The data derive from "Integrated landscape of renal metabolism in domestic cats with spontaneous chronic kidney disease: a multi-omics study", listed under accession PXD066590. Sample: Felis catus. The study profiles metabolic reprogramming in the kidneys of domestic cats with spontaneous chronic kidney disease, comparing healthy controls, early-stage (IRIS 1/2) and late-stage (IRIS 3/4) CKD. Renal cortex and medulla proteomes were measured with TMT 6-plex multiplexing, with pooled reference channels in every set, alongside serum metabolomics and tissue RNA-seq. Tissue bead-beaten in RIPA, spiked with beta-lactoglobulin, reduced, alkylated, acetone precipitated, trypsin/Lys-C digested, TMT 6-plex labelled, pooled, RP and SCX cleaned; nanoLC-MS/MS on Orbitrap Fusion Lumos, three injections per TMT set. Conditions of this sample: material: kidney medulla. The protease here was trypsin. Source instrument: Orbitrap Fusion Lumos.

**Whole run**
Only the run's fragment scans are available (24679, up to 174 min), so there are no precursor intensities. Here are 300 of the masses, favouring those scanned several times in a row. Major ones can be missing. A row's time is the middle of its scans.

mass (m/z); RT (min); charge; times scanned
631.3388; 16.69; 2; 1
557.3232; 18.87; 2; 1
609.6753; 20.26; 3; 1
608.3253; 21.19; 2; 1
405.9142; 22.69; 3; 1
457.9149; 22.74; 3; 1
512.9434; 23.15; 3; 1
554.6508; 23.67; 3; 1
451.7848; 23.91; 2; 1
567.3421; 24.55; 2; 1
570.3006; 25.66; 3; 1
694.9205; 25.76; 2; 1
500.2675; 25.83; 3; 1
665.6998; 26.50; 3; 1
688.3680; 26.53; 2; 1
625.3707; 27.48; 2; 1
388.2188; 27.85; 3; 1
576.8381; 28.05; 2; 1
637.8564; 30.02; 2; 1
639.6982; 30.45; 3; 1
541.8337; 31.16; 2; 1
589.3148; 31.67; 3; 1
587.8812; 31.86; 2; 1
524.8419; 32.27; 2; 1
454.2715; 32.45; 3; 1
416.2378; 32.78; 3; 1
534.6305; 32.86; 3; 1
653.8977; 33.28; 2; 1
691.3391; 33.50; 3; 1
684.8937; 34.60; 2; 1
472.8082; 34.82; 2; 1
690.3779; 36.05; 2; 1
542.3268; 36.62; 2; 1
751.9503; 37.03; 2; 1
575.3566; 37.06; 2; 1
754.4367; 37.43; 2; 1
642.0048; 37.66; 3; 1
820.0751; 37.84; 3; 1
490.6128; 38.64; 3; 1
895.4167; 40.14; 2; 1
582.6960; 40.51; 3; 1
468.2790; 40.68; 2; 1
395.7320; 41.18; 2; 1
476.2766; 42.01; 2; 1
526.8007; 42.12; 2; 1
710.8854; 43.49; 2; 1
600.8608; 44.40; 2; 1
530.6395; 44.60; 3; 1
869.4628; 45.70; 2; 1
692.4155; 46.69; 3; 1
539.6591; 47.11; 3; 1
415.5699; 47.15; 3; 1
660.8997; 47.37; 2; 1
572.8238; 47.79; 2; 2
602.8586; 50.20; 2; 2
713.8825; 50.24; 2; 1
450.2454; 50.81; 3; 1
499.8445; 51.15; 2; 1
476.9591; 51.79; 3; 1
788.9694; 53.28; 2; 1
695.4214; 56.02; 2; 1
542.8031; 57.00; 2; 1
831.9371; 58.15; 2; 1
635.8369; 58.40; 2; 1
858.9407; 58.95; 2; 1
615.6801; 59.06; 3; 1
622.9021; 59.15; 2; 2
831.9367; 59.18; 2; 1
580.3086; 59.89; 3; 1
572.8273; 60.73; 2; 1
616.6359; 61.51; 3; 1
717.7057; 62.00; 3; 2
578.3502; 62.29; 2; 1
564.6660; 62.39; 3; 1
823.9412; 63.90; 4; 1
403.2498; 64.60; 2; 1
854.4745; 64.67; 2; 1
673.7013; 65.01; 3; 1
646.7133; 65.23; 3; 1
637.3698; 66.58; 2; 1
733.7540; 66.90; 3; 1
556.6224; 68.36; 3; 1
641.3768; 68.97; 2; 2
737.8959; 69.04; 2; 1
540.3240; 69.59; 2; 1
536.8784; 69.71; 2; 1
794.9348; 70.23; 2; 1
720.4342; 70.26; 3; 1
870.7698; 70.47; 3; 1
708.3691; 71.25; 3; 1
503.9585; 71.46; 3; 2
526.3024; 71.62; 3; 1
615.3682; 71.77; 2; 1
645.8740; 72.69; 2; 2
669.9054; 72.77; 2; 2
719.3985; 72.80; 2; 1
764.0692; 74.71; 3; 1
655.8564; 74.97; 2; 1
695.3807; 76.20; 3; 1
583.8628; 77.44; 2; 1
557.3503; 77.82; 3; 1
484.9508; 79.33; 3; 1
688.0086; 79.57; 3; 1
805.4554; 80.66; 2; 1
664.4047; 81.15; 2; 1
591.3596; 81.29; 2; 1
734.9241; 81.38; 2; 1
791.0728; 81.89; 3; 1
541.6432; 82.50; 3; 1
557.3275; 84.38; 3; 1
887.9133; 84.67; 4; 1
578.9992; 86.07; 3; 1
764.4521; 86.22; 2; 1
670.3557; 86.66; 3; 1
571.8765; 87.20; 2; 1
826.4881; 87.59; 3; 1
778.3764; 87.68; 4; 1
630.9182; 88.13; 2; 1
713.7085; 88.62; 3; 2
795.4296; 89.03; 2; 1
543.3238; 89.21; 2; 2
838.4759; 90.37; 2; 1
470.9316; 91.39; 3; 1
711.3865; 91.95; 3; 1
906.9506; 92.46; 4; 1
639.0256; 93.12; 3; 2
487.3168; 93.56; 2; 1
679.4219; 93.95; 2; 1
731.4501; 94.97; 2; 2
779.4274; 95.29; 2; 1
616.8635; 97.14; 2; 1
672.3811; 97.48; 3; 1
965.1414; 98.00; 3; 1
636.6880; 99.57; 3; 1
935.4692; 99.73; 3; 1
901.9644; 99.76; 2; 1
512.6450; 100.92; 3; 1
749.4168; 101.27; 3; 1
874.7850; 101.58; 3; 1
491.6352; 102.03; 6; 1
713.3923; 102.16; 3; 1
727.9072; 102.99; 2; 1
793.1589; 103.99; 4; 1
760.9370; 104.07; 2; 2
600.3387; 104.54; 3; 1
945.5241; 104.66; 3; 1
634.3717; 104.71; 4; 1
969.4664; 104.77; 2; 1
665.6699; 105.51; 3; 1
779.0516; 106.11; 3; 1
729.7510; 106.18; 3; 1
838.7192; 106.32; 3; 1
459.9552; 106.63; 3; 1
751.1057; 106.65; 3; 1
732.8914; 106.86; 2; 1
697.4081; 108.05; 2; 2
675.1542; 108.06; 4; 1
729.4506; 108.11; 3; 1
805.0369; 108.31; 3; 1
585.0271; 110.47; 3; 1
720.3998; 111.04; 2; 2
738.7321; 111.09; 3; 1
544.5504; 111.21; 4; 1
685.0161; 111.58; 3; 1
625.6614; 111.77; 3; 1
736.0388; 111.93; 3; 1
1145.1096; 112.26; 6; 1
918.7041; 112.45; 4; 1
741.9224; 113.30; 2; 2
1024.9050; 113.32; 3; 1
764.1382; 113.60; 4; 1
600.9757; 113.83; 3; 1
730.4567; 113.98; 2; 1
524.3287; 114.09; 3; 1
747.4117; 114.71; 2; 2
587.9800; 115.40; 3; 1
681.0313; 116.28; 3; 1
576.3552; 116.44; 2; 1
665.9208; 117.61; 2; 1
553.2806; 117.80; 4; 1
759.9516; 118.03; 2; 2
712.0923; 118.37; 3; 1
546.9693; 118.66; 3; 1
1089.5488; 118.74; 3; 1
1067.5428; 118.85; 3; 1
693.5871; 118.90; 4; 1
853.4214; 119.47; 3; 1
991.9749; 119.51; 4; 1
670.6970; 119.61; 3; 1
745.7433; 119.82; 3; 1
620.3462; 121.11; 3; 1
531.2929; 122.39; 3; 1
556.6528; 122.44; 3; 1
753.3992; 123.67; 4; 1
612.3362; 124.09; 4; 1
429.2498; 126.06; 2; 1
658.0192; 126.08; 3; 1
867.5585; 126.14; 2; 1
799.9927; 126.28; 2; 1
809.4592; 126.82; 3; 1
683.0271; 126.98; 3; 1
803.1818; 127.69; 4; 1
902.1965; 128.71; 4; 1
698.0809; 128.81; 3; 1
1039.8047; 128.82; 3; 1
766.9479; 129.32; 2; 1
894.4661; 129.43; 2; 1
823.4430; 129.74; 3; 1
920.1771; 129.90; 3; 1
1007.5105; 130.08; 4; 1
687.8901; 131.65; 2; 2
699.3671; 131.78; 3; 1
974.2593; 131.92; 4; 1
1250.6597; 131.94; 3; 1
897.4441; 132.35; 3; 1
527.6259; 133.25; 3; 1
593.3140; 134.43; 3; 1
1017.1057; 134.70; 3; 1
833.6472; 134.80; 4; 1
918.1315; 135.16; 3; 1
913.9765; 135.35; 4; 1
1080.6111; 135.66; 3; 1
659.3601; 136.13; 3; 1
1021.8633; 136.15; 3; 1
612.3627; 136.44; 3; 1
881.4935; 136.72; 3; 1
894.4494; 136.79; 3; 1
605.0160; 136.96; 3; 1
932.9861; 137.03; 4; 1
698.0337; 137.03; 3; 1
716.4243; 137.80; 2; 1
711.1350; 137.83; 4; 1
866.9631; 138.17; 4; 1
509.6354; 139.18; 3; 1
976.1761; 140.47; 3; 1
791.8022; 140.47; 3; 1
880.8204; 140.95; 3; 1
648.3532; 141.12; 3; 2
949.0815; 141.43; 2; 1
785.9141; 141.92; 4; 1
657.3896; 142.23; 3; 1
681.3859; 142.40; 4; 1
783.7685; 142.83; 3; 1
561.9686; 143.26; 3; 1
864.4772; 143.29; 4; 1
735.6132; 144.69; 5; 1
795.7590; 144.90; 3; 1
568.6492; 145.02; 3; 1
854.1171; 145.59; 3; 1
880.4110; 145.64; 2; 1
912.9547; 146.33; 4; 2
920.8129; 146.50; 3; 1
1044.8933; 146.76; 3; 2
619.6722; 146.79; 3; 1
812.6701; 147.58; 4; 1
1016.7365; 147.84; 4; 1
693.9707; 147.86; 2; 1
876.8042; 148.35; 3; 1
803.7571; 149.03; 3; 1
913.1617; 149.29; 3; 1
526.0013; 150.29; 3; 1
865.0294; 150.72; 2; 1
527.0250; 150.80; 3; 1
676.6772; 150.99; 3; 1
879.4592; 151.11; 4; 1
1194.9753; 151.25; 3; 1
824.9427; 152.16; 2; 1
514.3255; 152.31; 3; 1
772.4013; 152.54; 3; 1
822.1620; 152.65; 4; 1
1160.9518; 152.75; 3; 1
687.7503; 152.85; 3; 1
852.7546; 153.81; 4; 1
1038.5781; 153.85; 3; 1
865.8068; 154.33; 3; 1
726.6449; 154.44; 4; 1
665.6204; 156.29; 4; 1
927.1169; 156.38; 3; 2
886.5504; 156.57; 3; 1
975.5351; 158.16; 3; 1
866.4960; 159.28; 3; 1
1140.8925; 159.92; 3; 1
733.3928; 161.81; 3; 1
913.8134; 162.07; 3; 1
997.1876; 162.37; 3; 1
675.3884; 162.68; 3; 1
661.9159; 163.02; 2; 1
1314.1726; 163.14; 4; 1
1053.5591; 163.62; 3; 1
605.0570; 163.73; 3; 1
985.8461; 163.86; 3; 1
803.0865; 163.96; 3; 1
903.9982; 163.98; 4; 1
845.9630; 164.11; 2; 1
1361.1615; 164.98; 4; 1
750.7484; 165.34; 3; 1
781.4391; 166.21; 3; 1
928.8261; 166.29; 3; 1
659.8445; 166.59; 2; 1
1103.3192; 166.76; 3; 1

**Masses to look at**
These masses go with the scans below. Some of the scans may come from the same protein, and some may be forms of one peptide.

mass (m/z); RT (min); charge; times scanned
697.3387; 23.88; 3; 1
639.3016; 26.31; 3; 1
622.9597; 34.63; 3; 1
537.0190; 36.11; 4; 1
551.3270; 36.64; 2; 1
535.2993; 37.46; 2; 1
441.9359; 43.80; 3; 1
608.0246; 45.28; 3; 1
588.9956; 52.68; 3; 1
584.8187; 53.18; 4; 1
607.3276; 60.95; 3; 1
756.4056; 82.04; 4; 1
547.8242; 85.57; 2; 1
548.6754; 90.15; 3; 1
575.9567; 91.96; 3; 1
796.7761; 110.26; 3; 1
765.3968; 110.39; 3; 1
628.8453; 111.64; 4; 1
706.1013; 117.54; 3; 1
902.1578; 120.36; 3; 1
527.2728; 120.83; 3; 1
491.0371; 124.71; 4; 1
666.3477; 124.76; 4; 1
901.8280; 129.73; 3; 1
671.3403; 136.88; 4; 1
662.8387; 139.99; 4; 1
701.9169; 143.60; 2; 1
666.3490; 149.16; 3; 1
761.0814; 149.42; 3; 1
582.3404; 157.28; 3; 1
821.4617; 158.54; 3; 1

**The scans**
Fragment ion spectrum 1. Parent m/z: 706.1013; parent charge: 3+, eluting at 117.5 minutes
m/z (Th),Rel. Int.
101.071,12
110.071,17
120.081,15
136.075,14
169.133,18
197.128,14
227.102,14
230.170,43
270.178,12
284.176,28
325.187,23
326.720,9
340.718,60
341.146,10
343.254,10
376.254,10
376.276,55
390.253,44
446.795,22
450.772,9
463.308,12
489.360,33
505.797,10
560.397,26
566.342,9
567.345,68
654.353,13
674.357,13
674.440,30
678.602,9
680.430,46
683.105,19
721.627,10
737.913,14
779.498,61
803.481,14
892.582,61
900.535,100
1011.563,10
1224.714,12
ID: [TMT6plex]-ISHLVLPVQPENALK[TMT6plex]
Match probability: 99%
Next best: none close
From: Torsin-1A-interacting protein 1 (TOR1AIP1, A0ABI7WCU7)
Fragment ions: 376.276 y1 | 489.360 y2 | 560.397 y3 | 674.440 y4 | 803.481 y5 | 900.535 y6 | 450.772 y6++ | 1224.714 y9 | 343.254 b1 | 567.345 b3 | 284.176 b3++ | 680.430 b4 | 340.718 b4++ | 779.498 b5 | 390.253 b5++ | 892.582 b6 | 446.795 b6++ | 1011.563 y7-NH3 | 505.797 y7-H2O++ | 169.133 int(PV-CO) | 197.128 int(PV) | 227.102 int(PE) | 325.187 int(PVQ) | 341.146 int(PEN) | 101.071 imm(Q) | 110.071 imm(H) | 230.170 tag ion

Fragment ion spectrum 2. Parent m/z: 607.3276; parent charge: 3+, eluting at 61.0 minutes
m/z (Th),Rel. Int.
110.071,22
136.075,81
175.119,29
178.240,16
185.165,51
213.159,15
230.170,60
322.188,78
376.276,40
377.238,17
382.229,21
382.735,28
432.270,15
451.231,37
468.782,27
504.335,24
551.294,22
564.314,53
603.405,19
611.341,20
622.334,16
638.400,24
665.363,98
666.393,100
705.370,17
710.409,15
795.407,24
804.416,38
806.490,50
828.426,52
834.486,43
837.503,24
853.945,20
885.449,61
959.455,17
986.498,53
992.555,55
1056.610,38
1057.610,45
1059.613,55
ID: LVARPEPATGYTLEFR
Match probability: 99%
Next best: none close
From: Fascin (FSCN1, A0ABI7WIB7)
Fragment ions: 175.119 y1 | 322.188 y2 | 451.231 y3 | 564.314 y4 | 665.363 y5 | 828.426 y6 | 885.449 y7 | 986.498 y8 | 804.416 y14++ | 853.945 y15++ | 213.159 b2 | 666.393 b6 | 382.229 b7++ | 834.486 b8 | 992.555 b10 | 795.407 y14-H2O++ | 185.165 a2 | 638.400 a6 | 806.490 a8 | 136.075 imm(Y)

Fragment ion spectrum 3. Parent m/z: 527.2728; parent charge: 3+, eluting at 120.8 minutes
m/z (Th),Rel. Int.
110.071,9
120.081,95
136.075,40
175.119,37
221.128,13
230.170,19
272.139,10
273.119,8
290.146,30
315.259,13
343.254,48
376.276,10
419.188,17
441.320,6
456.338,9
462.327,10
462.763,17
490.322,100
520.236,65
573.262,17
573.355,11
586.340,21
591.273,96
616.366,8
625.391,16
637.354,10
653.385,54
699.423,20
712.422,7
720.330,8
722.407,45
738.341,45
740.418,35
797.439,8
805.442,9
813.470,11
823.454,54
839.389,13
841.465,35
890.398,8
ID: [TMT6plex]-LFYSTFATEDR isolated at M+1
Match probability: 99%
Next best: none close
From: Enoyl-CoA hydratase, mitochondrial (A0ABI7X9J1)
Fragment ions: 175.119 y1 | 290.146 y2 | 419.188 y3 | 520.236 y4 | 591.273 y5 | 738.341 y6 | 839.389 y7 | 343.254 b1 | 490.322 b2 | 653.385 b3 | 740.418 b4 | 841.465 b5 | 273.119 y2-NH3 | 573.262 y5-H2O | 720.330 y6-H2O | 722.407 b4-H2O | 823.454 b5-H2O | 315.259 a1 | 462.327 a2 | 625.391 a3 | 712.422 a4 | 813.470 a5 | 120.081 imm(F) | 136.075 imm(Y) | 230.170 tag ion

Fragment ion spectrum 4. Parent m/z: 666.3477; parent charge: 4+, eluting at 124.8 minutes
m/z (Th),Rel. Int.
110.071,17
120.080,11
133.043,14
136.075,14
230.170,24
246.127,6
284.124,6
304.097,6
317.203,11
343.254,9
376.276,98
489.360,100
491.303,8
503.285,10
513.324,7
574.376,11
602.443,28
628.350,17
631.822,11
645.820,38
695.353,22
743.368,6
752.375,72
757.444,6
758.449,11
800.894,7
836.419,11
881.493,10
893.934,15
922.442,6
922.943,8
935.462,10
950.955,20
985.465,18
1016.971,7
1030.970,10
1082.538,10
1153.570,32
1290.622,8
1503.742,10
ID: [TMT6plex]-SPVN[Deamidated]GSYFAHVNPADGGC[Carbamidomethyl]LLK[TMT6plex]
Match probability: 99%
Next best: none close
From: Chromosome 11 open reading frame 54 (CD1H11orf54, A0ABI7XIT2)
Fragment ions: 376.276 y1 | 489.360 y2 | 602.443 y3 | 317.203 b1 | 513.324 b3 | 628.350 b4 | 935.462 b7 | 1082.538 b8 | 1153.570 b9 | 1290.622 b10 | 645.820 b10++ | 695.353 b11++ | 1503.742 b12 | 752.375 b12++ | 800.894 b13++ | 836.419 b14++ | 893.934 b15++ | 922.442 b16++ | 950.955 b17++ | 1030.970 b18++ | 743.368 b12-H2O++ | 284.124 int(PAD) | 110.071 imm(H) | 120.080 imm(F) | 133.043 imm(C(cam)) | 136.075 imm(Y) | 230.170 tag ion | 922.943 b16++ isotope

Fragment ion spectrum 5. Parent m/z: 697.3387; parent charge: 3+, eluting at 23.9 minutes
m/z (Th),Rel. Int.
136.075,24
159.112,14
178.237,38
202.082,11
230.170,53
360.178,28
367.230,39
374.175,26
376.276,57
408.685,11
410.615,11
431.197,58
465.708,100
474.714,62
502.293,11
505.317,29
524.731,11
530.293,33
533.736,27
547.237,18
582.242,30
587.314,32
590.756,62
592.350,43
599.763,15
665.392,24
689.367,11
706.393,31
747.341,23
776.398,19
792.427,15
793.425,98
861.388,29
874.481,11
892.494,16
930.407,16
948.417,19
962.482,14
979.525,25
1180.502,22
ID: [TMT6plex]-HYGC[Carbamidomethyl]NSYSVSNSEK[TMT6plex]
Match probability: 99%
Next best: none close
From: Cathepsin B (CTSB, A0ABI7WT34)
Fragment ions: 376.276 y1 | 505.317 y2 | 592.350 y3 | 706.393 y4 | 793.425 y5 | 892.494 y6 | 979.525 y7 | 367.230 b1 | 530.293 b2 | 587.314 b3 | 747.341 b4 | 374.175 b4++ | 861.388 b5 | 431.197 b5++ | 948.417 b6 | 474.714 b6++ | 599.763 b8++ | 689.367 y4-NH3 | 776.398 y5-NH3 | 874.481 y6-H2O | 930.407 b6-H2O | 465.708 b6-H2O++ | 547.237 b7-H2O++ | 1180.502 b8-H2O | 590.756 b8-H2O++ | 502.293 a2 | 202.082 int(NS) | 136.075 imm(Y) | 230.170 tag ion

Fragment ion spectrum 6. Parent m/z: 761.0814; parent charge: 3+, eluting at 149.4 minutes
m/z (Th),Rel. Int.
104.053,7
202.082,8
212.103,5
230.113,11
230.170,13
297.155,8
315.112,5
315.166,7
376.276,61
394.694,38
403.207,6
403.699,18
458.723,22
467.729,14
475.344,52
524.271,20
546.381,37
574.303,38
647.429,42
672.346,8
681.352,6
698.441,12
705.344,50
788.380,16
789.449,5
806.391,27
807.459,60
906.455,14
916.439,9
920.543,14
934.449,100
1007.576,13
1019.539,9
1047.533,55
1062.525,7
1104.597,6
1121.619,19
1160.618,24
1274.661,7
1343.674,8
ID: [TMT6plex]-GTGEMTQLLNSLC[Carbamidomethyl]TAVK[TMT6plex]
Match probability: 99%
Next best: none close
From: Fructose-1,6-bisphosphatase 1 (FBP1, A0ABI7WF20)
Fragment ions: 376.276 y1 | 475.344 y2 | 546.381 y3 | 647.429 y4 | 807.459 y5 | 920.543 y6 | 1007.576 y7 | 1121.619 y8 | 574.303 b4 | 705.344 b5 | 806.391 b6 | 934.449 b7 | 1047.533 b8 | 1160.618 b9 | 1274.661 b10 | 789.449 y5-H2O | 1104.597 y8-NH3 | 788.380 b6-H2O | 916.439 b7-H2O | 1343.674 b11-H2O | 906.455 a7 | 1019.539 a8 | 202.082 int(NS) | 212.103 int(TQ-H2O) | 230.113 int(TQ) | 297.155 int(LNS-H2O) | 315.166 int(LNS) | 104.053 imm(M) | 230.170 tag ion

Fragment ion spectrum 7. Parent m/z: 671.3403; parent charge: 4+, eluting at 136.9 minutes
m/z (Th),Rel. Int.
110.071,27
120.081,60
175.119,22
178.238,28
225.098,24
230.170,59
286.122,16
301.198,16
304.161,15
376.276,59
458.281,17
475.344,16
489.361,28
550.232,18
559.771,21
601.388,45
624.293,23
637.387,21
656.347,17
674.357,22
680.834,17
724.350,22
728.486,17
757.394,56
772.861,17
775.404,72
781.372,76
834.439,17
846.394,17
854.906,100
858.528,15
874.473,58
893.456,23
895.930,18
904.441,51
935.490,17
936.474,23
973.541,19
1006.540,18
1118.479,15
ID: [TMT6plex]-LDESTVVFNSLEQGTWGREER isolated at M+1
Match probability: 99%
Next best: none close
From: Galectin (A0ABI8AAP9)
Fragment ions: 175.119 y1 | 304.161 y2 | 559.771 y9++ | 624.293 y10++ | 680.834 y11++ | 724.350 y12++ | 781.372 y13++ | 854.906 y14++ | 904.441 y15++ | 458.281 b2 | 674.357 b4 | 775.404 b5 | 874.473 b6 | 973.541 b7 | 772.861 y13-NH3++ | 846.394 y14-NH3++ | 895.930 y15-NH3++ | 656.347 b4-H2O | 757.394 b5-H2O | 120.081 imm(F) | 230.170 tag ion

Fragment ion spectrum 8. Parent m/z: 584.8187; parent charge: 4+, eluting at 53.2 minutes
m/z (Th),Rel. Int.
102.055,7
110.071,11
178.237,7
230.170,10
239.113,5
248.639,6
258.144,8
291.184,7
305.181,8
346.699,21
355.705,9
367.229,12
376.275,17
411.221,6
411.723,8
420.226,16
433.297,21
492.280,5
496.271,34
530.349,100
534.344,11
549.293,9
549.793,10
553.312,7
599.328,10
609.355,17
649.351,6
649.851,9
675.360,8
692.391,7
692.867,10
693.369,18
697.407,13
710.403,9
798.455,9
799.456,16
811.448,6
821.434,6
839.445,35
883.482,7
ID: [TMT6plex]-HELTEISTVDVDTHPGK[TMT6plex]
Match probability: 99%
Next best: none close
From: PDZ domain-containing protein (AHNAK, A0ABI8ARC1)
Fragment ions: 376.275 y1 | 433.297 y2 | 530.349 y3 | 883.482 y6 | 549.293 y8++ | 649.351 y10++ | 692.867 y11++ | 367.229 b1 | 496.271 b2 | 248.639 b2++ | 609.355 b3 | 305.181 b3++ | 710.403 b4 | 355.705 b4++ | 839.445 b5 | 420.226 b5++ | 692.391 b4-H2O | 346.699 b4-H2O++ | 821.434 b5-H2O | 411.221 b5-H2O++ | 811.448 a5 | 239.113 int(TH) | 102.055 imm(E) | 110.071 imm(H) | 230.170 tag ion | 549.793 y8++ isotope | 649.851 y10++ isotope

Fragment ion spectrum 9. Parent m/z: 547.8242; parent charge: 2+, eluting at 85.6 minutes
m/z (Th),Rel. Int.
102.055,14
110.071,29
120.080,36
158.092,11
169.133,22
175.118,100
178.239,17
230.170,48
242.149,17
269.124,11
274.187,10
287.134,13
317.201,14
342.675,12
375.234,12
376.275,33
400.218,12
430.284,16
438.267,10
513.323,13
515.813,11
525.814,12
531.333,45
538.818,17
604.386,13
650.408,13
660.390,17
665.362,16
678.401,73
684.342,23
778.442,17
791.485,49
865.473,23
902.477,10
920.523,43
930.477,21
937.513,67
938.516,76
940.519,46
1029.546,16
ID: [TMT6plex]-SLTFLER
Match probability: 99%
Next best: none close
From: Torsin-1A-interacting protein 1 (TOR1AIP1, A0ABI7WCU7)
Fragment ions: 175.118 y1 | 665.362 y5 | 778.442 y6 | 317.201 b1 | 430.284 b2 | 531.333 b3 | 678.401 b4 | 791.485 b5 | 920.523 b6 | 158.092 y1-NH3 | 287.134 y2-NH3 | 400.218 y3-NH3 | 513.323 b3-H2O | 660.390 b4-H2O | 650.408 a4 | 538.818 precursor-H2O++ | 102.055 imm(E) | 120.080 imm(F) | 230.170 tag ion

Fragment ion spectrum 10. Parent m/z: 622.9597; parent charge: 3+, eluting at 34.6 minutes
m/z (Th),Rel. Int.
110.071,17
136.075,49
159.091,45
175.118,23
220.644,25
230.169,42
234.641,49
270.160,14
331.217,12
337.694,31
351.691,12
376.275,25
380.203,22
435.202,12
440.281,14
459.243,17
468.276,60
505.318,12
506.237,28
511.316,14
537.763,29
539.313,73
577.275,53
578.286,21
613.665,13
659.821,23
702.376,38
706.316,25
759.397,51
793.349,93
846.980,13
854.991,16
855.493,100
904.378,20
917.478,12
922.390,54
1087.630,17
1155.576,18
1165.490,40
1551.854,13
ID: [TMT6plex]-THAYGWESEAAMER
Match probability: 99%
Next best: none close
From: cysteine desulfurase (NFS1, A0ABI7ZVE7)
Fragment ions: 175.118 y1 | 435.202 y3 | 506.237 y4 | 577.275 y5 | 706.316 y6 | 793.349 y7 | 922.390 y8 | 1165.490 y10 | 331.217 b1 | 468.276 b2 | 234.641 b2++ | 539.313 b3 | 270.160 b3++ | 702.376 b4 | 351.691 b4++ | 759.397 b5 | 380.203 b5++ | 537.763 b7++ | 904.378 y8-H2O | 440.281 a2 | 511.316 a3 | 110.071 imm(H) | 136.075 imm(Y) | 159.091 imm(W) | 230.169 tag ion

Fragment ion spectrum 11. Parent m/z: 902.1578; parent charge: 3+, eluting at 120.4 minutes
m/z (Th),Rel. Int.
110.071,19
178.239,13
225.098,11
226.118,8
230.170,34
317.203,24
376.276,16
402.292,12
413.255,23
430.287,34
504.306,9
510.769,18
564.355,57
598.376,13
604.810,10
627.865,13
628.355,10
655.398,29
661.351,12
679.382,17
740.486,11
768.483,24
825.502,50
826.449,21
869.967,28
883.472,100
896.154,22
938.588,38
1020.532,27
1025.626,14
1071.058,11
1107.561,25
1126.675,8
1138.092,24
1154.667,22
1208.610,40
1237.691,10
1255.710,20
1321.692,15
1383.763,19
ID: [TMT6plex]-SLPAGLGLSETQITSHGFDSTK[TMT6plex]
Match probability: 99%
Next best: none close
From: AH domain-containing protein (ARFIP1, A0ABI7ZCG1)
Fragment ions: 376.276 y1 | 564.355 y3 | 679.382 y4 | 826.449 y5 | 883.472 y6 | 1020.532 y7 | 510.769 y7++ | 1107.561 y8 | 1208.610 y9 | 604.810 y9++ | 1321.692 y10 | 661.351 y10++ | 1138.092 y20++ | 317.203 b1 | 430.287 b2 | 598.376 b4 | 655.398 b5 | 768.483 b6 | 825.502 b7 | 938.588 b8 | 1025.626 b9 | 1154.667 b10 | 1255.710 b11 | 1383.763 b12 | 1071.058 b19++ | 1237.691 b11-H2O | 402.292 a2 | 740.486 a6 | 1126.675 a10 | 896.154 precursor-H2O+++ | 225.098 int(SH) | 226.118 int(PAG) | 110.071 imm(H) | 230.170 tag ion

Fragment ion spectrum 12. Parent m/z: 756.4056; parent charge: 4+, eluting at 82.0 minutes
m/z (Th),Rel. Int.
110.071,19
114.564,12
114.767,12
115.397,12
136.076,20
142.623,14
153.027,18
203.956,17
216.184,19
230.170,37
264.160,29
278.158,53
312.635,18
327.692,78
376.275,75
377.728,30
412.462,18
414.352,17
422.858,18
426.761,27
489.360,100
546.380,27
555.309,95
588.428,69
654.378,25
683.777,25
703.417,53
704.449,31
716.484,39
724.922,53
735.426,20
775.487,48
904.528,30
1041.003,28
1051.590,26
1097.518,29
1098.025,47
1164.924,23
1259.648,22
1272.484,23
ID: [TMT6plex]-TSHVVVAGEFDQHANEENIQVLK[TMT6plex]
Match probability: 90%
Next best: none close
From: Peptidase S1 domain-containing protein (A0ABI7W2D1)
Fragment ions: 376.275 y1 | 489.360 y2 | 588.428 y3 | 716.484 y4 | 555.309 b3 | 278.158 b3++ | 654.378 b4 | 327.692 b4++ | 426.761 b6++ | 1097.518 b18++ | 110.071 imm(H) | 230.170 tag ion | 1098.025 b18++ isotope

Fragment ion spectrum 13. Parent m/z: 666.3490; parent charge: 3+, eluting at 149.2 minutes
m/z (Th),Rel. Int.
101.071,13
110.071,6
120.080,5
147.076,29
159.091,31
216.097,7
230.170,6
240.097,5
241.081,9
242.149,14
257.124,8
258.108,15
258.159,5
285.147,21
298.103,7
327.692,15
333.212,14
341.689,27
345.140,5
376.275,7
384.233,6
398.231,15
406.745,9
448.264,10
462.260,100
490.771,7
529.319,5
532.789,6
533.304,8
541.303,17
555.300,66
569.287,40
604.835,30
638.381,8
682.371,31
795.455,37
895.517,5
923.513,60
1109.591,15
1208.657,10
ID: [TMT6plex]-SHDILQWVLQADSQQ
Match probability: 99%
Next best: none close
From: Leucine rich repeat containing 59 (LRRC59, A0ABI8ADK7)
Fragment ions: 147.076 y1 | 569.287 b3 | 285.147 b3++ | 682.371 b4 | 341.689 b4++ | 795.455 b5 | 398.231 b5++ | 923.513 b6 | 462.260 b6++ | 1109.591 b7 | 555.300 b7++ | 1208.657 b8 | 604.835 b8++ | 257.124 y2-H2O | 258.108 y2-NH3 | 345.140 y3-NH3 | 895.517 a6 | 216.097 int(SQ) | 242.149 int(LQ) | 101.071 imm(Q) | 110.071 imm(H) | 159.091 imm(W) | 230.170 tag ion

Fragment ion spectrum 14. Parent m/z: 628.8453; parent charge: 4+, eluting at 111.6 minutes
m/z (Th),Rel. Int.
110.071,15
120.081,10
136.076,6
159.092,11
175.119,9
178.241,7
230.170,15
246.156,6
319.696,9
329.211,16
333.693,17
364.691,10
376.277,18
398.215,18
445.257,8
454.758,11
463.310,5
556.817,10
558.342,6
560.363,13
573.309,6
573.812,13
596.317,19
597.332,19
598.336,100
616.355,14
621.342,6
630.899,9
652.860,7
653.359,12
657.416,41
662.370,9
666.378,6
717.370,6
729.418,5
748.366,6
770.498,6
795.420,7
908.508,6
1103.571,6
ID: none found

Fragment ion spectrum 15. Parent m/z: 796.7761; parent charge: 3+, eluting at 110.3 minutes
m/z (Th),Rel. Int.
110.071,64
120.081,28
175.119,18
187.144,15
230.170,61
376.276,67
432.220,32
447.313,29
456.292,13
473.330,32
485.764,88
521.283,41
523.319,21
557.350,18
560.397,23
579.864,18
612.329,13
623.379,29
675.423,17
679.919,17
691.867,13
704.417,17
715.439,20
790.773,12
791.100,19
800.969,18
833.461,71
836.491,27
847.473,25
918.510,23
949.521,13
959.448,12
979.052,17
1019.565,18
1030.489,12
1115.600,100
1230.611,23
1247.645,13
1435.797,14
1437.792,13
ID: [TMT6plex]-ESLK[TMT6plex]ELSLAGNALGDEGAR
Match probability: 99%
Next best: none close
From: Ribonuclease inhibitor (RNH1, A0ABI7W5Q9)
Fragment ions: 175.119 y1 | 432.220 y4 | 959.448 y10 | 1030.489 y11 | 1230.611 y13 | 523.319 b5++ | 579.864 b6++ | 623.379 b7++ | 679.919 b8++ | 715.439 b9++ | 800.969 b11++ | 836.491 b12++ | 979.052 b15++ | 790.773 precursor-H2O+++ | 791.100 precursor-NH3+++ | 230.170 tag ion

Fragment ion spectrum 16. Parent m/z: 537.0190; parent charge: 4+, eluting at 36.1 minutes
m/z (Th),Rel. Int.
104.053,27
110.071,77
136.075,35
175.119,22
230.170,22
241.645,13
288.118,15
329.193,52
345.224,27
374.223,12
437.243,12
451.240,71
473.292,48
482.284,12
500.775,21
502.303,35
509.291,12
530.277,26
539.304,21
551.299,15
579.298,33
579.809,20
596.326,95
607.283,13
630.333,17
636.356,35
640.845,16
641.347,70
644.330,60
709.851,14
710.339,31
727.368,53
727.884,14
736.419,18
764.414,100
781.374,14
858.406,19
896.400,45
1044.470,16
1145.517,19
ID: [TMT6plex]-SGVYQHVTGEMMGGHAVR
Match probability: 99%
Next best: none close
From: Cathepsin B (CTSB, A0ABI7WT34)
Fragment ions: 175.119 y1 | 345.224 y3 | 482.284 y4 | 241.645 y4++ | 539.304 y5 | 596.326 y6 | 727.368 y7 | 858.406 y8 | 1044.470 y10 | 1145.517 y11 | 374.223 b2 | 473.292 b3 | 636.356 b4 | 764.414 b5 | 451.240 b6++ | 500.775 b7++ | 551.299 b8++ | 579.809 b9++ | 644.330 b10++ | 709.851 b11++ | 579.298 y6-NH3 | 710.339 y7-NH3 | 736.419 a5 | 288.118 int(TGE) | 104.053 imm(M) | 110.071 imm(H) | 136.075 imm(Y) | 230.170 tag ion

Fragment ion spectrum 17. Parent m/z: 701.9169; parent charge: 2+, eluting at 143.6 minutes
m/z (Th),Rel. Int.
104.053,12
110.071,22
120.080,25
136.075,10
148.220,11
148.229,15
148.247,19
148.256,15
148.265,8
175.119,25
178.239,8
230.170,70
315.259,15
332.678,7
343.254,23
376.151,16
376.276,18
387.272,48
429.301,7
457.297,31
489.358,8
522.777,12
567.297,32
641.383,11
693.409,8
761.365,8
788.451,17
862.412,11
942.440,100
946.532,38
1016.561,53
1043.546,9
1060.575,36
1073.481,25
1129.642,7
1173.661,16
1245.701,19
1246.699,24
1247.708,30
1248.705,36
ID: [TMT6plex]-LNPSFLDLVR
Match probability: 99%
Next best: none close
From: Major facilitator superfamily (MFS) profile domain-containing protein (SLC22A2, A0ABI7ZIT1)
Fragment ions: 175.119 y1 | 387.272 y3 | 946.532 y8 | 1060.575 y9 | 343.254 b1 | 457.297 b2 | 641.383 b4 | 788.451 b5 | 1016.561 b7 | 1129.642 b8 | 1043.546 y9-NH3 | 315.259 a1 | 429.301 a2 | 693.409 precursor-NH3++ | 120.080 imm(F) | 230.170 tag ion

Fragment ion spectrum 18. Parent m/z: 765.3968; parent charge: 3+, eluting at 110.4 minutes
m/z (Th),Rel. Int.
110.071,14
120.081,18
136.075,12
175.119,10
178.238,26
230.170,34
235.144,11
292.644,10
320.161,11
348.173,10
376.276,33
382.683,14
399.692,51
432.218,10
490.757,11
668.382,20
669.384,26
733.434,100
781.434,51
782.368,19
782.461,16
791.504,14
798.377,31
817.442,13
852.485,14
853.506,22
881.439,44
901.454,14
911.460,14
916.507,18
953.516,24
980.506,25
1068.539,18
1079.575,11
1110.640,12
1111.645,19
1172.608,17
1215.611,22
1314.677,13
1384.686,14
ID: [TMT6plex]-GM[Oxidation]NFSVVVFDTAPTGHTLR
Match probability: 99%
Next best: none close
From: ArsA/GET3 Anion-transporting ATPase-like domain-containing protein (GET3, A0ABI8AKK6)
Fragment ions: 175.119 y1 | 781.434 y7 | 953.516 y9 | 1068.539 y10 | 1215.611 y11 | 1314.677 y12 | 782.368 b5 | 881.439 b6 | 980.506 b7 | 1079.575 b8 | 817.442 b6-CH4SO | 916.507 b7-CH4SO | 110.071 imm(H) | 120.081 imm(F) | 230.170 tag ion

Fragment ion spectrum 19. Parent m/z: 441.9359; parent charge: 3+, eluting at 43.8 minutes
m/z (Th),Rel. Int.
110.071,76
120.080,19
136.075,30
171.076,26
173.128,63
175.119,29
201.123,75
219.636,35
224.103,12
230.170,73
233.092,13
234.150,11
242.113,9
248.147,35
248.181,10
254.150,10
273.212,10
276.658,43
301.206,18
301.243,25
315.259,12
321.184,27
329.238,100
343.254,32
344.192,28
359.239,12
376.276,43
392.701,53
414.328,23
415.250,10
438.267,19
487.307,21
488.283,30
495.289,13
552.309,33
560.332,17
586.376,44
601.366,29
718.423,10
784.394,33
ID: [TMT6plex]-VISGHLEALR
Match probability: 99%
Next best: none close
From: Malonyl-CoA:ACP transacylase (MAT) domain-containing protein (MCAT, A0ABI7ZQP1)
Fragment ions: 175.119 y1 | 359.239 y3 | 488.283 y4 | 601.366 y5 | 329.238 b1 | 586.376 b4 | 301.243 a1 | 414.328 a2 | 110.071 imm(H) | 230.170 tag ion

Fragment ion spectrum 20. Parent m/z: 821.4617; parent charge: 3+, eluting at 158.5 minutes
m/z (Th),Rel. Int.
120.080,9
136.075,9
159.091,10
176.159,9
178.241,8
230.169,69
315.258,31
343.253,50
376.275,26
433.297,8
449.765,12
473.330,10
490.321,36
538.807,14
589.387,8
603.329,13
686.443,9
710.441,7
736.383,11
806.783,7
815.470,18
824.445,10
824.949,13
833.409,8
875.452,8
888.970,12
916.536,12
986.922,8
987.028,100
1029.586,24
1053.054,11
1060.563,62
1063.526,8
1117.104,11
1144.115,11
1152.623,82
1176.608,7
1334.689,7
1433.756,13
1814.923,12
ID: [TMT6plex]-IFPVETLVEEAIRC[Carbamidomethyl]AEK[TMT6plex]
Match probability: 99%
Next best: none close
From: Enoyl-CoA hydratase, mitochondrial (A0ABI7X9J1)
Fragment ions: 376.275 y1 | 736.383 y4 | 538.807 y7++ | 603.329 y8++ | 1334.689 y9 | 1433.756 y10 | 824.445 y12++ | 888.970 y13++ | 987.028 y15++ | 1060.563 y16++ | 343.253 b1 | 490.321 b2 | 686.443 b4 | 916.536 b6 | 875.452 y5-NH3 | 315.258 a1 | 120.080 imm(F) | 230.169 tag ion | 824.949 y12++ isotope

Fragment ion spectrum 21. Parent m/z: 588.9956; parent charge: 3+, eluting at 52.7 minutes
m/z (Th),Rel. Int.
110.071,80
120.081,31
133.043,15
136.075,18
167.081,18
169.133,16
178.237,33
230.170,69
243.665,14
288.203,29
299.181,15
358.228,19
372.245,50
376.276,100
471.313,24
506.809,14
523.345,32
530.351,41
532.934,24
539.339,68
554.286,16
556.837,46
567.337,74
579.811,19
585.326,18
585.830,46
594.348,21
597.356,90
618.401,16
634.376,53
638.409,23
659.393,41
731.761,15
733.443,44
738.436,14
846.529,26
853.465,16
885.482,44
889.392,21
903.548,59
ID: [TMT6plex]-AAPQPSVSC[Carbamidomethyl]VYK[TMT6plex]
Match probability: 99%
Next best: none close
From: HTTM-like domain-containing protein (GGCX, A0ABI7W0V5)
Fragment ions: 376.276 y1 | 539.339 y2 | 638.409 y3 | 372.245 b2 | 597.356 b4 | 133.043 imm(C(cam)) | 136.075 imm(Y) | 230.170 tag ion
Likely also present: [TMT6plex]-QLYVLGHEAM[Oxidation]K[TMT6plex], 3+, precursor 588.34. Ions: 471.313 b2 | 594.348 y3 | 634.376 b3 | 733.443 b4 | 846.529 b5 | 903.548 b6

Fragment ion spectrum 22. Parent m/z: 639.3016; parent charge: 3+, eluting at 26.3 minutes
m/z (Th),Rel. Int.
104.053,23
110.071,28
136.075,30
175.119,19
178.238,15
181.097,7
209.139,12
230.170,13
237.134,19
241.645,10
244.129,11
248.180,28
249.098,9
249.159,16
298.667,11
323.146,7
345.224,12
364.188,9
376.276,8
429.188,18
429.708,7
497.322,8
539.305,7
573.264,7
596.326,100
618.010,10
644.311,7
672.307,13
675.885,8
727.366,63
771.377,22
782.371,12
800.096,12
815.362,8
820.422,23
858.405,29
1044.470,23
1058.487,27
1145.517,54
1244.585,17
Against scan 16, this peptide measures about 229.16 Da lighter. Shared peaks include that scan's y3, y4++, y5, y6, y7, y8, y10 and y11. Shifted by that mass: that scan's b3 to 244.129.
ID: SGVYQHVTGEMMGGHAVR
Match probability: 99%
Next best: none close
From: Cathepsin B (CTSB, A0ABI7WT34)
Fragment ions: 175.119 y1 | 345.224 y3 | 241.645 y4++ | 539.305 y5 | 596.326 y6 | 298.667 y6++ | 727.366 y7 | 364.188 y7++ | 858.405 y8 | 429.708 y8++ | 1044.470 y10 | 1145.517 y11 | 573.264 y11++ | 1244.585 y12 | 244.129 b3 | 672.307 b6 | 771.377 b7 | 1058.487 b10 | 644.311 a6 | 209.139 int(HV-CO) | 237.134 int(HV) | 323.146 int(GGHA) | 429.188 int(YQH) | 104.053 imm(M) | 110.071 imm(H) | 136.075 imm(Y)

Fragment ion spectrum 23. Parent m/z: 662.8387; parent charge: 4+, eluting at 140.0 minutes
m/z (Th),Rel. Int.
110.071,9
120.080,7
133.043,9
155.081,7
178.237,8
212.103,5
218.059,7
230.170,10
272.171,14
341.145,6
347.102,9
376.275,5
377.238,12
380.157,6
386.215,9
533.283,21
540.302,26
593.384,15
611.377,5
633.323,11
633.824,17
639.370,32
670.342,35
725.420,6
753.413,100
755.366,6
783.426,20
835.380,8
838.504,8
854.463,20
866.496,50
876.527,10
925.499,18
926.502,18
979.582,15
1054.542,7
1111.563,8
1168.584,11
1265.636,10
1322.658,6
ID: [TMT6plex]-FYVNLLC[Carbamidomethyl]GEGPGGEAALHFNPR isolated at M+1
Match probability: 99%
Next best: none close
From: Galectin (A0ABI8AAP9)
Fragment ions: 272.171 y2 | 386.215 y3 | 533.283 y4 | 670.342 y5 | 783.426 y6 | 854.463 y7 | 925.499 y8 | 1054.542 y9 | 1111.563 y10 | 1168.584 y11 | 1265.636 y12 | 633.323 y12++ | 1322.658 y13 | 377.238 b1 | 540.302 b2 | 639.370 b3 | 753.413 b4 | 866.496 b5 | 979.582 b6 | 611.377 a3 | 725.420 a4 | 838.504 a5 | 155.081 int(GP) | 212.103 int(NP) | 218.059 int(C[Carbamidomethyl]G) | 341.145 int(GEGP) | 347.102 int(C[Carbamidomethyl]GE) | 110.071 imm(H) | 120.080 imm(F) | 133.043 imm(C(cam)) | 230.170 tag ion | 633.824 y12++ isotope | 926.502 y8 isotope

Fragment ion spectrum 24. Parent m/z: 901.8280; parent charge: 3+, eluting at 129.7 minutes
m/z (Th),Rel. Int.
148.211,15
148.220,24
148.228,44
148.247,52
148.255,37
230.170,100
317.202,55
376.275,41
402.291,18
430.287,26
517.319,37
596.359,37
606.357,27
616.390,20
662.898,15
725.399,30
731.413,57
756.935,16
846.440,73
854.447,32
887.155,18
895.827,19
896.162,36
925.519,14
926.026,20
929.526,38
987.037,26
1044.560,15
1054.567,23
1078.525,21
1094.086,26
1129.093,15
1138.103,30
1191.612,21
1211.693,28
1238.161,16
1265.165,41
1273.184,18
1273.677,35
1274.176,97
ID: [TMT6plex]-SLSVDDMTLSTLK[TMT6plex]EEGYK[TMT6plex]
Match probability: 99%
Next best: none close
From: Dihydropyrimidine dehydrogenase [NADP(+)] (DPYD, A0ABI7YEE6)
Fragment ions: 376.275 y1 | 596.359 y3 | 725.399 y4 | 854.447 y5 | 1211.693 y6 | 606.357 y6++ | 662.898 y7++ | 756.935 y9++ | 929.526 y12++ | 987.037 y13++ | 1044.560 y14++ | 1094.086 y15++ | 317.202 b1 | 430.287 b2 | 517.319 b3 | 616.390 b4 | 731.413 b5 | 846.440 b6 | 1078.525 b8 | 1191.612 b9 | 925.519 b13++ | 1054.567 b15++ | 1129.093 y16-NH3++ | 402.291 a2 | 895.827 precursor-H2O+++ | 896.162 precursor-NH3+++ | 230.170 tag ion | 926.026 b13++ isotope

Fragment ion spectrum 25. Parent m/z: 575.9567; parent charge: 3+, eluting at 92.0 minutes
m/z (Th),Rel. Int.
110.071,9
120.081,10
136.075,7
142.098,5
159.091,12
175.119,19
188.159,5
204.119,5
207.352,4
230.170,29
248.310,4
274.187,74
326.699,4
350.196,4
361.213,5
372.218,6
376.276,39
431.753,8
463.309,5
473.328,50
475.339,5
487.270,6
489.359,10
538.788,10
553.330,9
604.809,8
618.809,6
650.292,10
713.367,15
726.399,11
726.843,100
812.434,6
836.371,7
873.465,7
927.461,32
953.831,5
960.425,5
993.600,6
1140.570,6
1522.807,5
ID: [TMT6plex]-DRLEFWC[Carbamidomethyl]TDVR
Match probability: 98%
Next best: none close
From: 26S proteasome non-ATPase regulatory subunit 13 (PSMD13, A0ABI7W4U7)
Fragment ions: 175.119 y1 | 274.187 y2 | 650.292 y5 | 836.371 y6 | 372.218 b4++ | 538.788 b6++ | 618.809 b7++ | 726.843 b9++ | 726.399 b4-NH3 | 873.465 b5-NH3 | 120.081 imm(F) | 159.091 imm(W) | 230.170 tag ion

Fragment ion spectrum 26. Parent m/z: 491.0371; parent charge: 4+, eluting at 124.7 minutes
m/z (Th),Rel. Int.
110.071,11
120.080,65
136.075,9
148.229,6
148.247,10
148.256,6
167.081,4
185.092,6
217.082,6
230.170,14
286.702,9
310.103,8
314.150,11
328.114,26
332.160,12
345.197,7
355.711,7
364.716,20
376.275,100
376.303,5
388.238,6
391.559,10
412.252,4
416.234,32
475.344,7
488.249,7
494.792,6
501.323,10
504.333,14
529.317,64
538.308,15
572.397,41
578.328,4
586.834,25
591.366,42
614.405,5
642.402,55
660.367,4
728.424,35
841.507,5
ID: [TMT6plex]-DALLFPSFIHSQK[TMT6plex]
Match probability: 50%
Next best: [TMT6plex]-DAILFPSFIHSQK[TMT6plex], probability 50%
The I/L forms fit the peaks equally well.
From: Catalase (CAT, A0ABI7Z787)
Fragment ions (top candidate): 376.275 y1 | 504.333 y2 | 591.366 y3 | 728.424 y4 | 364.716 y4++ | 841.507 y5 | 494.792 y6++ | 538.308 y7++ | 586.834 y8++ | 391.559 y8+++ | 660.367 y9++ | 345.197 b1 | 416.234 b2 | 529.317 b3 | 642.402 b4 | 355.711 y4-H2O++ | 412.252 y5-H2O++ | 388.238 a2 | 501.323 a3 | 614.405 a4 | 167.081 int(PS-H2O) | 185.092 int(PS) | 314.150 int(FPS-H2O) | 332.160 int(FPS) | 110.071 imm(H) | 120.080 imm(F) | 230.170 tag ion

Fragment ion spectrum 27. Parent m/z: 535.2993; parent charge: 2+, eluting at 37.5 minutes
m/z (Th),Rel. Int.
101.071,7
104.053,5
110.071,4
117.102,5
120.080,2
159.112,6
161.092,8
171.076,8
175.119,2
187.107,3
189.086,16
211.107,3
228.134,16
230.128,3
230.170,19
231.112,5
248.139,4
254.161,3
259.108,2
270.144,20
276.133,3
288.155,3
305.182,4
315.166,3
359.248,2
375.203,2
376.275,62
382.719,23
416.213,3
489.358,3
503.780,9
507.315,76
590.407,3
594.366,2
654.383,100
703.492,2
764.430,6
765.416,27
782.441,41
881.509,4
ID: not identified

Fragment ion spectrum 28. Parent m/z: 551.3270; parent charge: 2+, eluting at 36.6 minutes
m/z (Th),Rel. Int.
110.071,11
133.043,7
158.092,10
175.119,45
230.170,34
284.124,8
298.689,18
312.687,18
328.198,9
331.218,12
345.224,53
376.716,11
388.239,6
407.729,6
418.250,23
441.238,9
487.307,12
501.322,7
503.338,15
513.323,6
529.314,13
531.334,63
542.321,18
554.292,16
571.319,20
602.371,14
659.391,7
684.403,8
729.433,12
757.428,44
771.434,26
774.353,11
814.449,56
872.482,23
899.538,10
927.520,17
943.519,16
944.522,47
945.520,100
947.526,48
ID: [TMT6plex]-TSLPEGIR
Match probability: 99%
Next best: none close
From: Galectin (A0ABI8AAP9)
Fragment ions: 175.119 y1 | 345.224 y3 | 571.319 y5 | 684.403 y6 | 771.434 y7 | 331.218 b1 | 418.250 b2 | 531.334 b3 | 757.428 b5 | 814.449 b6 | 158.092 y1-NH3 | 328.198 y3-NH3 | 554.292 y5-NH3 | 513.323 b3-H2O | 503.338 a3 | 729.433 a5 | 542.321 precursor-H2O++ | 284.124 int(PEG) | 230.170 tag ion

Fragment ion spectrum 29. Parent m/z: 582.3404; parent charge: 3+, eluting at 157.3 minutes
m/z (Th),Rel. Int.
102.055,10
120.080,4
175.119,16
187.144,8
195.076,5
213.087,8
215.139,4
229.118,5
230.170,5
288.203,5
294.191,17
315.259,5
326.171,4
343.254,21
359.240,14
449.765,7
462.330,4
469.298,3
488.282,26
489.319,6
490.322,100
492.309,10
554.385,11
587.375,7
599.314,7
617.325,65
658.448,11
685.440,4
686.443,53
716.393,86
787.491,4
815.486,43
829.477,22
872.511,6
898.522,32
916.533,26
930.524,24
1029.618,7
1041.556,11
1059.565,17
Compared with scan 20, the neutral mass is about 717.36 Da lighter. Recurring here: scan 20's b1, b2, b4 and b6. Moved by the same mass: scan 20's y9 to 617.325 (y5 here), y10 to 716.393 (y6 here).
ID: [TMT6plex]-IFPVETLVEEAIR
Match probability: 99%
Next best: none close
From: Enoyl-CoA hydratase, mitochondrial (A0ABI7X9J1)
Fragment ions: 175.119 y1 | 288.203 y2 | 359.240 y3 | 488.282 y4 | 617.325 y5 | 716.393 y6 | 829.477 y7 | 930.524 y8 | 1059.565 y9 | 343.254 b1 | 490.322 b2 | 587.375 b3 | 686.443 b4 | 815.486 b5 | 916.533 b6 | 1029.618 b7 | 599.314 y5-H2O | 1041.556 y9-H2O | 898.522 b6-H2O | 315.259 a1 | 462.330 a2 | 658.448 a4 | 787.491 a5 | 187.144 int(TL-CO) | 215.139 int(TL) | 229.118 int(VE) | 326.171 int(PVE) | 102.055 imm(E) | 120.080 imm(F) | 230.170 tag ion

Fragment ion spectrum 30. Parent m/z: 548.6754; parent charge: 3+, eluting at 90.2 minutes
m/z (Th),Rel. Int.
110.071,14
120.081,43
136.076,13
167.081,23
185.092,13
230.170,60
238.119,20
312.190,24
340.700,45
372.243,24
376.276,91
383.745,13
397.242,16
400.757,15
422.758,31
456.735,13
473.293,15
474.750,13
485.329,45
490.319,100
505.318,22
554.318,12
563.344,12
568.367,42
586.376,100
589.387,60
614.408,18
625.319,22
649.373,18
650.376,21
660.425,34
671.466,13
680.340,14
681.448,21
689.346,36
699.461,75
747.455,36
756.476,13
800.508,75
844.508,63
ID: [TMT6plex]-AALTLTPSAVNK[TMT6plex]
Match probability: 99%
Next best: none close
From: Iron-sulfur cluster assembly 1 homolog, mitochondrial (A0ABI7WNE9)
Fragment ions: 376.276 y1 | 490.319 y2 | 589.387 y3 | 660.425 y4 | 747.455 y5 | 844.508 y6 | 422.758 y6++ | 372.243 b2 | 485.329 b3 | 586.376 b4 | 699.461 b5 | 800.508 b6 | 473.293 y2-NH3 | 568.367 b4-H2O | 681.448 b5-H2O | 671.466 a5 | 167.081 int(PS-H2O) | 185.092 int(PS) | 312.190 int(LTP) | 230.170 tag ion

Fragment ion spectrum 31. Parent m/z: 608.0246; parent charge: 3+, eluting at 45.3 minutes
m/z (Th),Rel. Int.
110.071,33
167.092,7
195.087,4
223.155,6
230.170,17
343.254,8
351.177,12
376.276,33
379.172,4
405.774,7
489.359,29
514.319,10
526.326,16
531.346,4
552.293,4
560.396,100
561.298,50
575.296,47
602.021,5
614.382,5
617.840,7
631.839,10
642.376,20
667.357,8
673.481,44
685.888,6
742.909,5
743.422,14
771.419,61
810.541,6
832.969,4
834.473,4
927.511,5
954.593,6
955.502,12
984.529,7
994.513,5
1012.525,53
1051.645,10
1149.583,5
ID: [TMT6plex]-LGNQEPSGHIALK[TMT6plex]
Match probability: 99%
Next best: none close
From: Serpin domain-containing protein (SERPINF2, A0ABI8AJH7)
Fragment ions: 376.276 y1 | 489.359 y2 | 560.396 y3 | 673.481 y4 | 810.541 y5 | 405.774 y5++ | 954.593 y7 | 1051.645 y8 | 526.326 y8++ | 343.254 b1 | 514.319 b3 | 642.376 b4 | 771.419 b5 | 955.502 b7 | 1012.525 b8 | 1149.583 b9 | 575.296 b9++ | 631.839 b10++ | 667.357 b11++ | 994.513 b8-H2O | 614.382 a4 | 743.422 a5 | 927.511 a7 | 984.529 a8 | 602.021 precursor-H2O+++ | 167.092 int(GH-CO) | 195.087 int(GH) | 379.172 int(PSGH) | 110.071 imm(H) | 230.170 tag ion

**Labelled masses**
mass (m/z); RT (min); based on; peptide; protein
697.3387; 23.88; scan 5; [TMT6plex]-HYGC[Carbamidomethyl]NSYSVSNSEK[TMT6plex]; CTSB
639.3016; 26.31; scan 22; SGVYQHVTGEMMGGHAVR; CTSB
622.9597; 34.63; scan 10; [TMT6plex]-THAYGWESEAAMER; NFS1
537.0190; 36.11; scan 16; [TMT6plex]-SGVYQHVTGEMMGGHAVR; CTSB
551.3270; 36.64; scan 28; [TMT6plex]-TSLPEGIR; Galectin (A0ABI8AAP9)
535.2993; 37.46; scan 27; no label; -
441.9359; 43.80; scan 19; [TMT6plex]-VISGHLEALR; MCAT
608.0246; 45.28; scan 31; [TMT6plex]-LGNQEPSGHIALK[TMT6plex]; SERPINF2
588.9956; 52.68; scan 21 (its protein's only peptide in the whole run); [TMT6plex]-AAPQPSVSC[Carbamidomethyl]VYK[TMT6plex]; GGCX (rests on one peptide)
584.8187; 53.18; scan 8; [TMT6plex]-HELTEISTVDVDTHPGK[TMT6plex]; AHNAK
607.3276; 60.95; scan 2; LVARPEPATGYTLEFR; FSCN1
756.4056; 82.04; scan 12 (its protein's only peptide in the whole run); [TMT6plex]-TSHVVVAGEFDQHANEENIQVLK[TMT6plex]; Peptidase S1 domain-containing protein (A0ABI7W2D1) (rests on one peptide)
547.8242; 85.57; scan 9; [TMT6plex]-SLTFLER; TOR1AIP1
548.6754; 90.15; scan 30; [TMT6plex]-AALTLTPSAVNK[TMT6plex]; Iron-sulfur cluster assembly 1 homolog, mitochondrial (A0ABI7WNE9)
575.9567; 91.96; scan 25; [TMT6plex]-DRLEFWC[Carbamidomethyl]TDVR; PSMD13
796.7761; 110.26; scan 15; [TMT6plex]-ESLK[TMT6plex]ELSLAGNALGDEGAR; RNH1
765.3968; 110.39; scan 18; [TMT6plex]-GM[Oxidation]NFSVVVFDTAPTGHTLR; GET3
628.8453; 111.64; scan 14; no label; -
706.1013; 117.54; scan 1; [TMT6plex]-ISHLVLPVQPENALK[TMT6plex]; TOR1AIP1
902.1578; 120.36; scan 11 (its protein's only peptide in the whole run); [TMT6plex]-SLPAGLGLSETQITSHGFDSTK[TMT6plex]; ARFIP1 (rests on one peptide)
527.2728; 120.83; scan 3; [TMT6plex]-LFYSTFATEDR isolated at M+1; Enoyl-CoA hydratase, mitochondrial (A0ABI7X9J1)
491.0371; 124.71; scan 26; [TMT6plex]-DALLFPSFIHSQK[TMT6plex] (I or L uncertain); CAT
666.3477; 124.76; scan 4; [TMT6plex]-SPVN[Deamidated]GSYFAHVNPADGGC[Carbamidomethyl]LLK[TMT6plex]; CD1H11orf54
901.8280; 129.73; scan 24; [TMT6plex]-SLSVDDMTLSTLK[TMT6plex]EEGYK[TMT6plex]; DPYD
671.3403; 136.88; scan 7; [TMT6plex]-LDESTVVFNSLEQGTWGREER isolated at M+1; Galectin (A0ABI8AAP9)
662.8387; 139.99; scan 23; [TMT6plex]-FYVNLLC[Carbamidomethyl]GEGPGGEAALHFNPR isolated at M+1; Galectin (A0ABI8AAP9)
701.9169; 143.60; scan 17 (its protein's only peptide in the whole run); [TMT6plex]-LNPSFLDLVR; SLC22A2 (rests on one peptide)
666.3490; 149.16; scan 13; [TMT6plex]-SHDILQWVLQADSQQ; LRRC59
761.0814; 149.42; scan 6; [TMT6plex]-GTGEMTQLLNSLC[Carbamidomethyl]TAVK[TMT6plex]; FBP1
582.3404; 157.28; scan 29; [TMT6plex]-IFPVETLVEEAIR; Enoyl-CoA hydratase, mitochondrial (A0ABI7X9J1)
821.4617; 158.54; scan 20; [TMT6plex]-IFPVETLVEEAIRC[Carbamidomethyl]AEK[TMT6plex]; Enoyl-CoA hydratase, mitochondrial (A0ABI7X9J1)

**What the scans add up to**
- Scans 1 and 9: 2 peptides of Torsin-1A-interacting protein 1 (TOR1AIP1, A0ABI7WCU7). These scans cover residues 421-427 and 595-609 of its 614 residues.
- Scans 3, 20 and 29: 3 peptides of Enoyl-CoA hydratase, mitochondrial (A0ABI7X9J1). These scans cover residues 436-452 and 486-496 of its 514 residues.
- Scans 5, 16 and 22: 2 peptides of Cathepsin B (CTSB, A0ABI7WT34). These scans cover residues 224-237 and 264-281 of its 339 residues.
- Scans 7, 23 and 28: 3 peptides of Galectin (A0ABI8AAP9). These scans cover residues 11-18 and 36-78 of its 166 residues.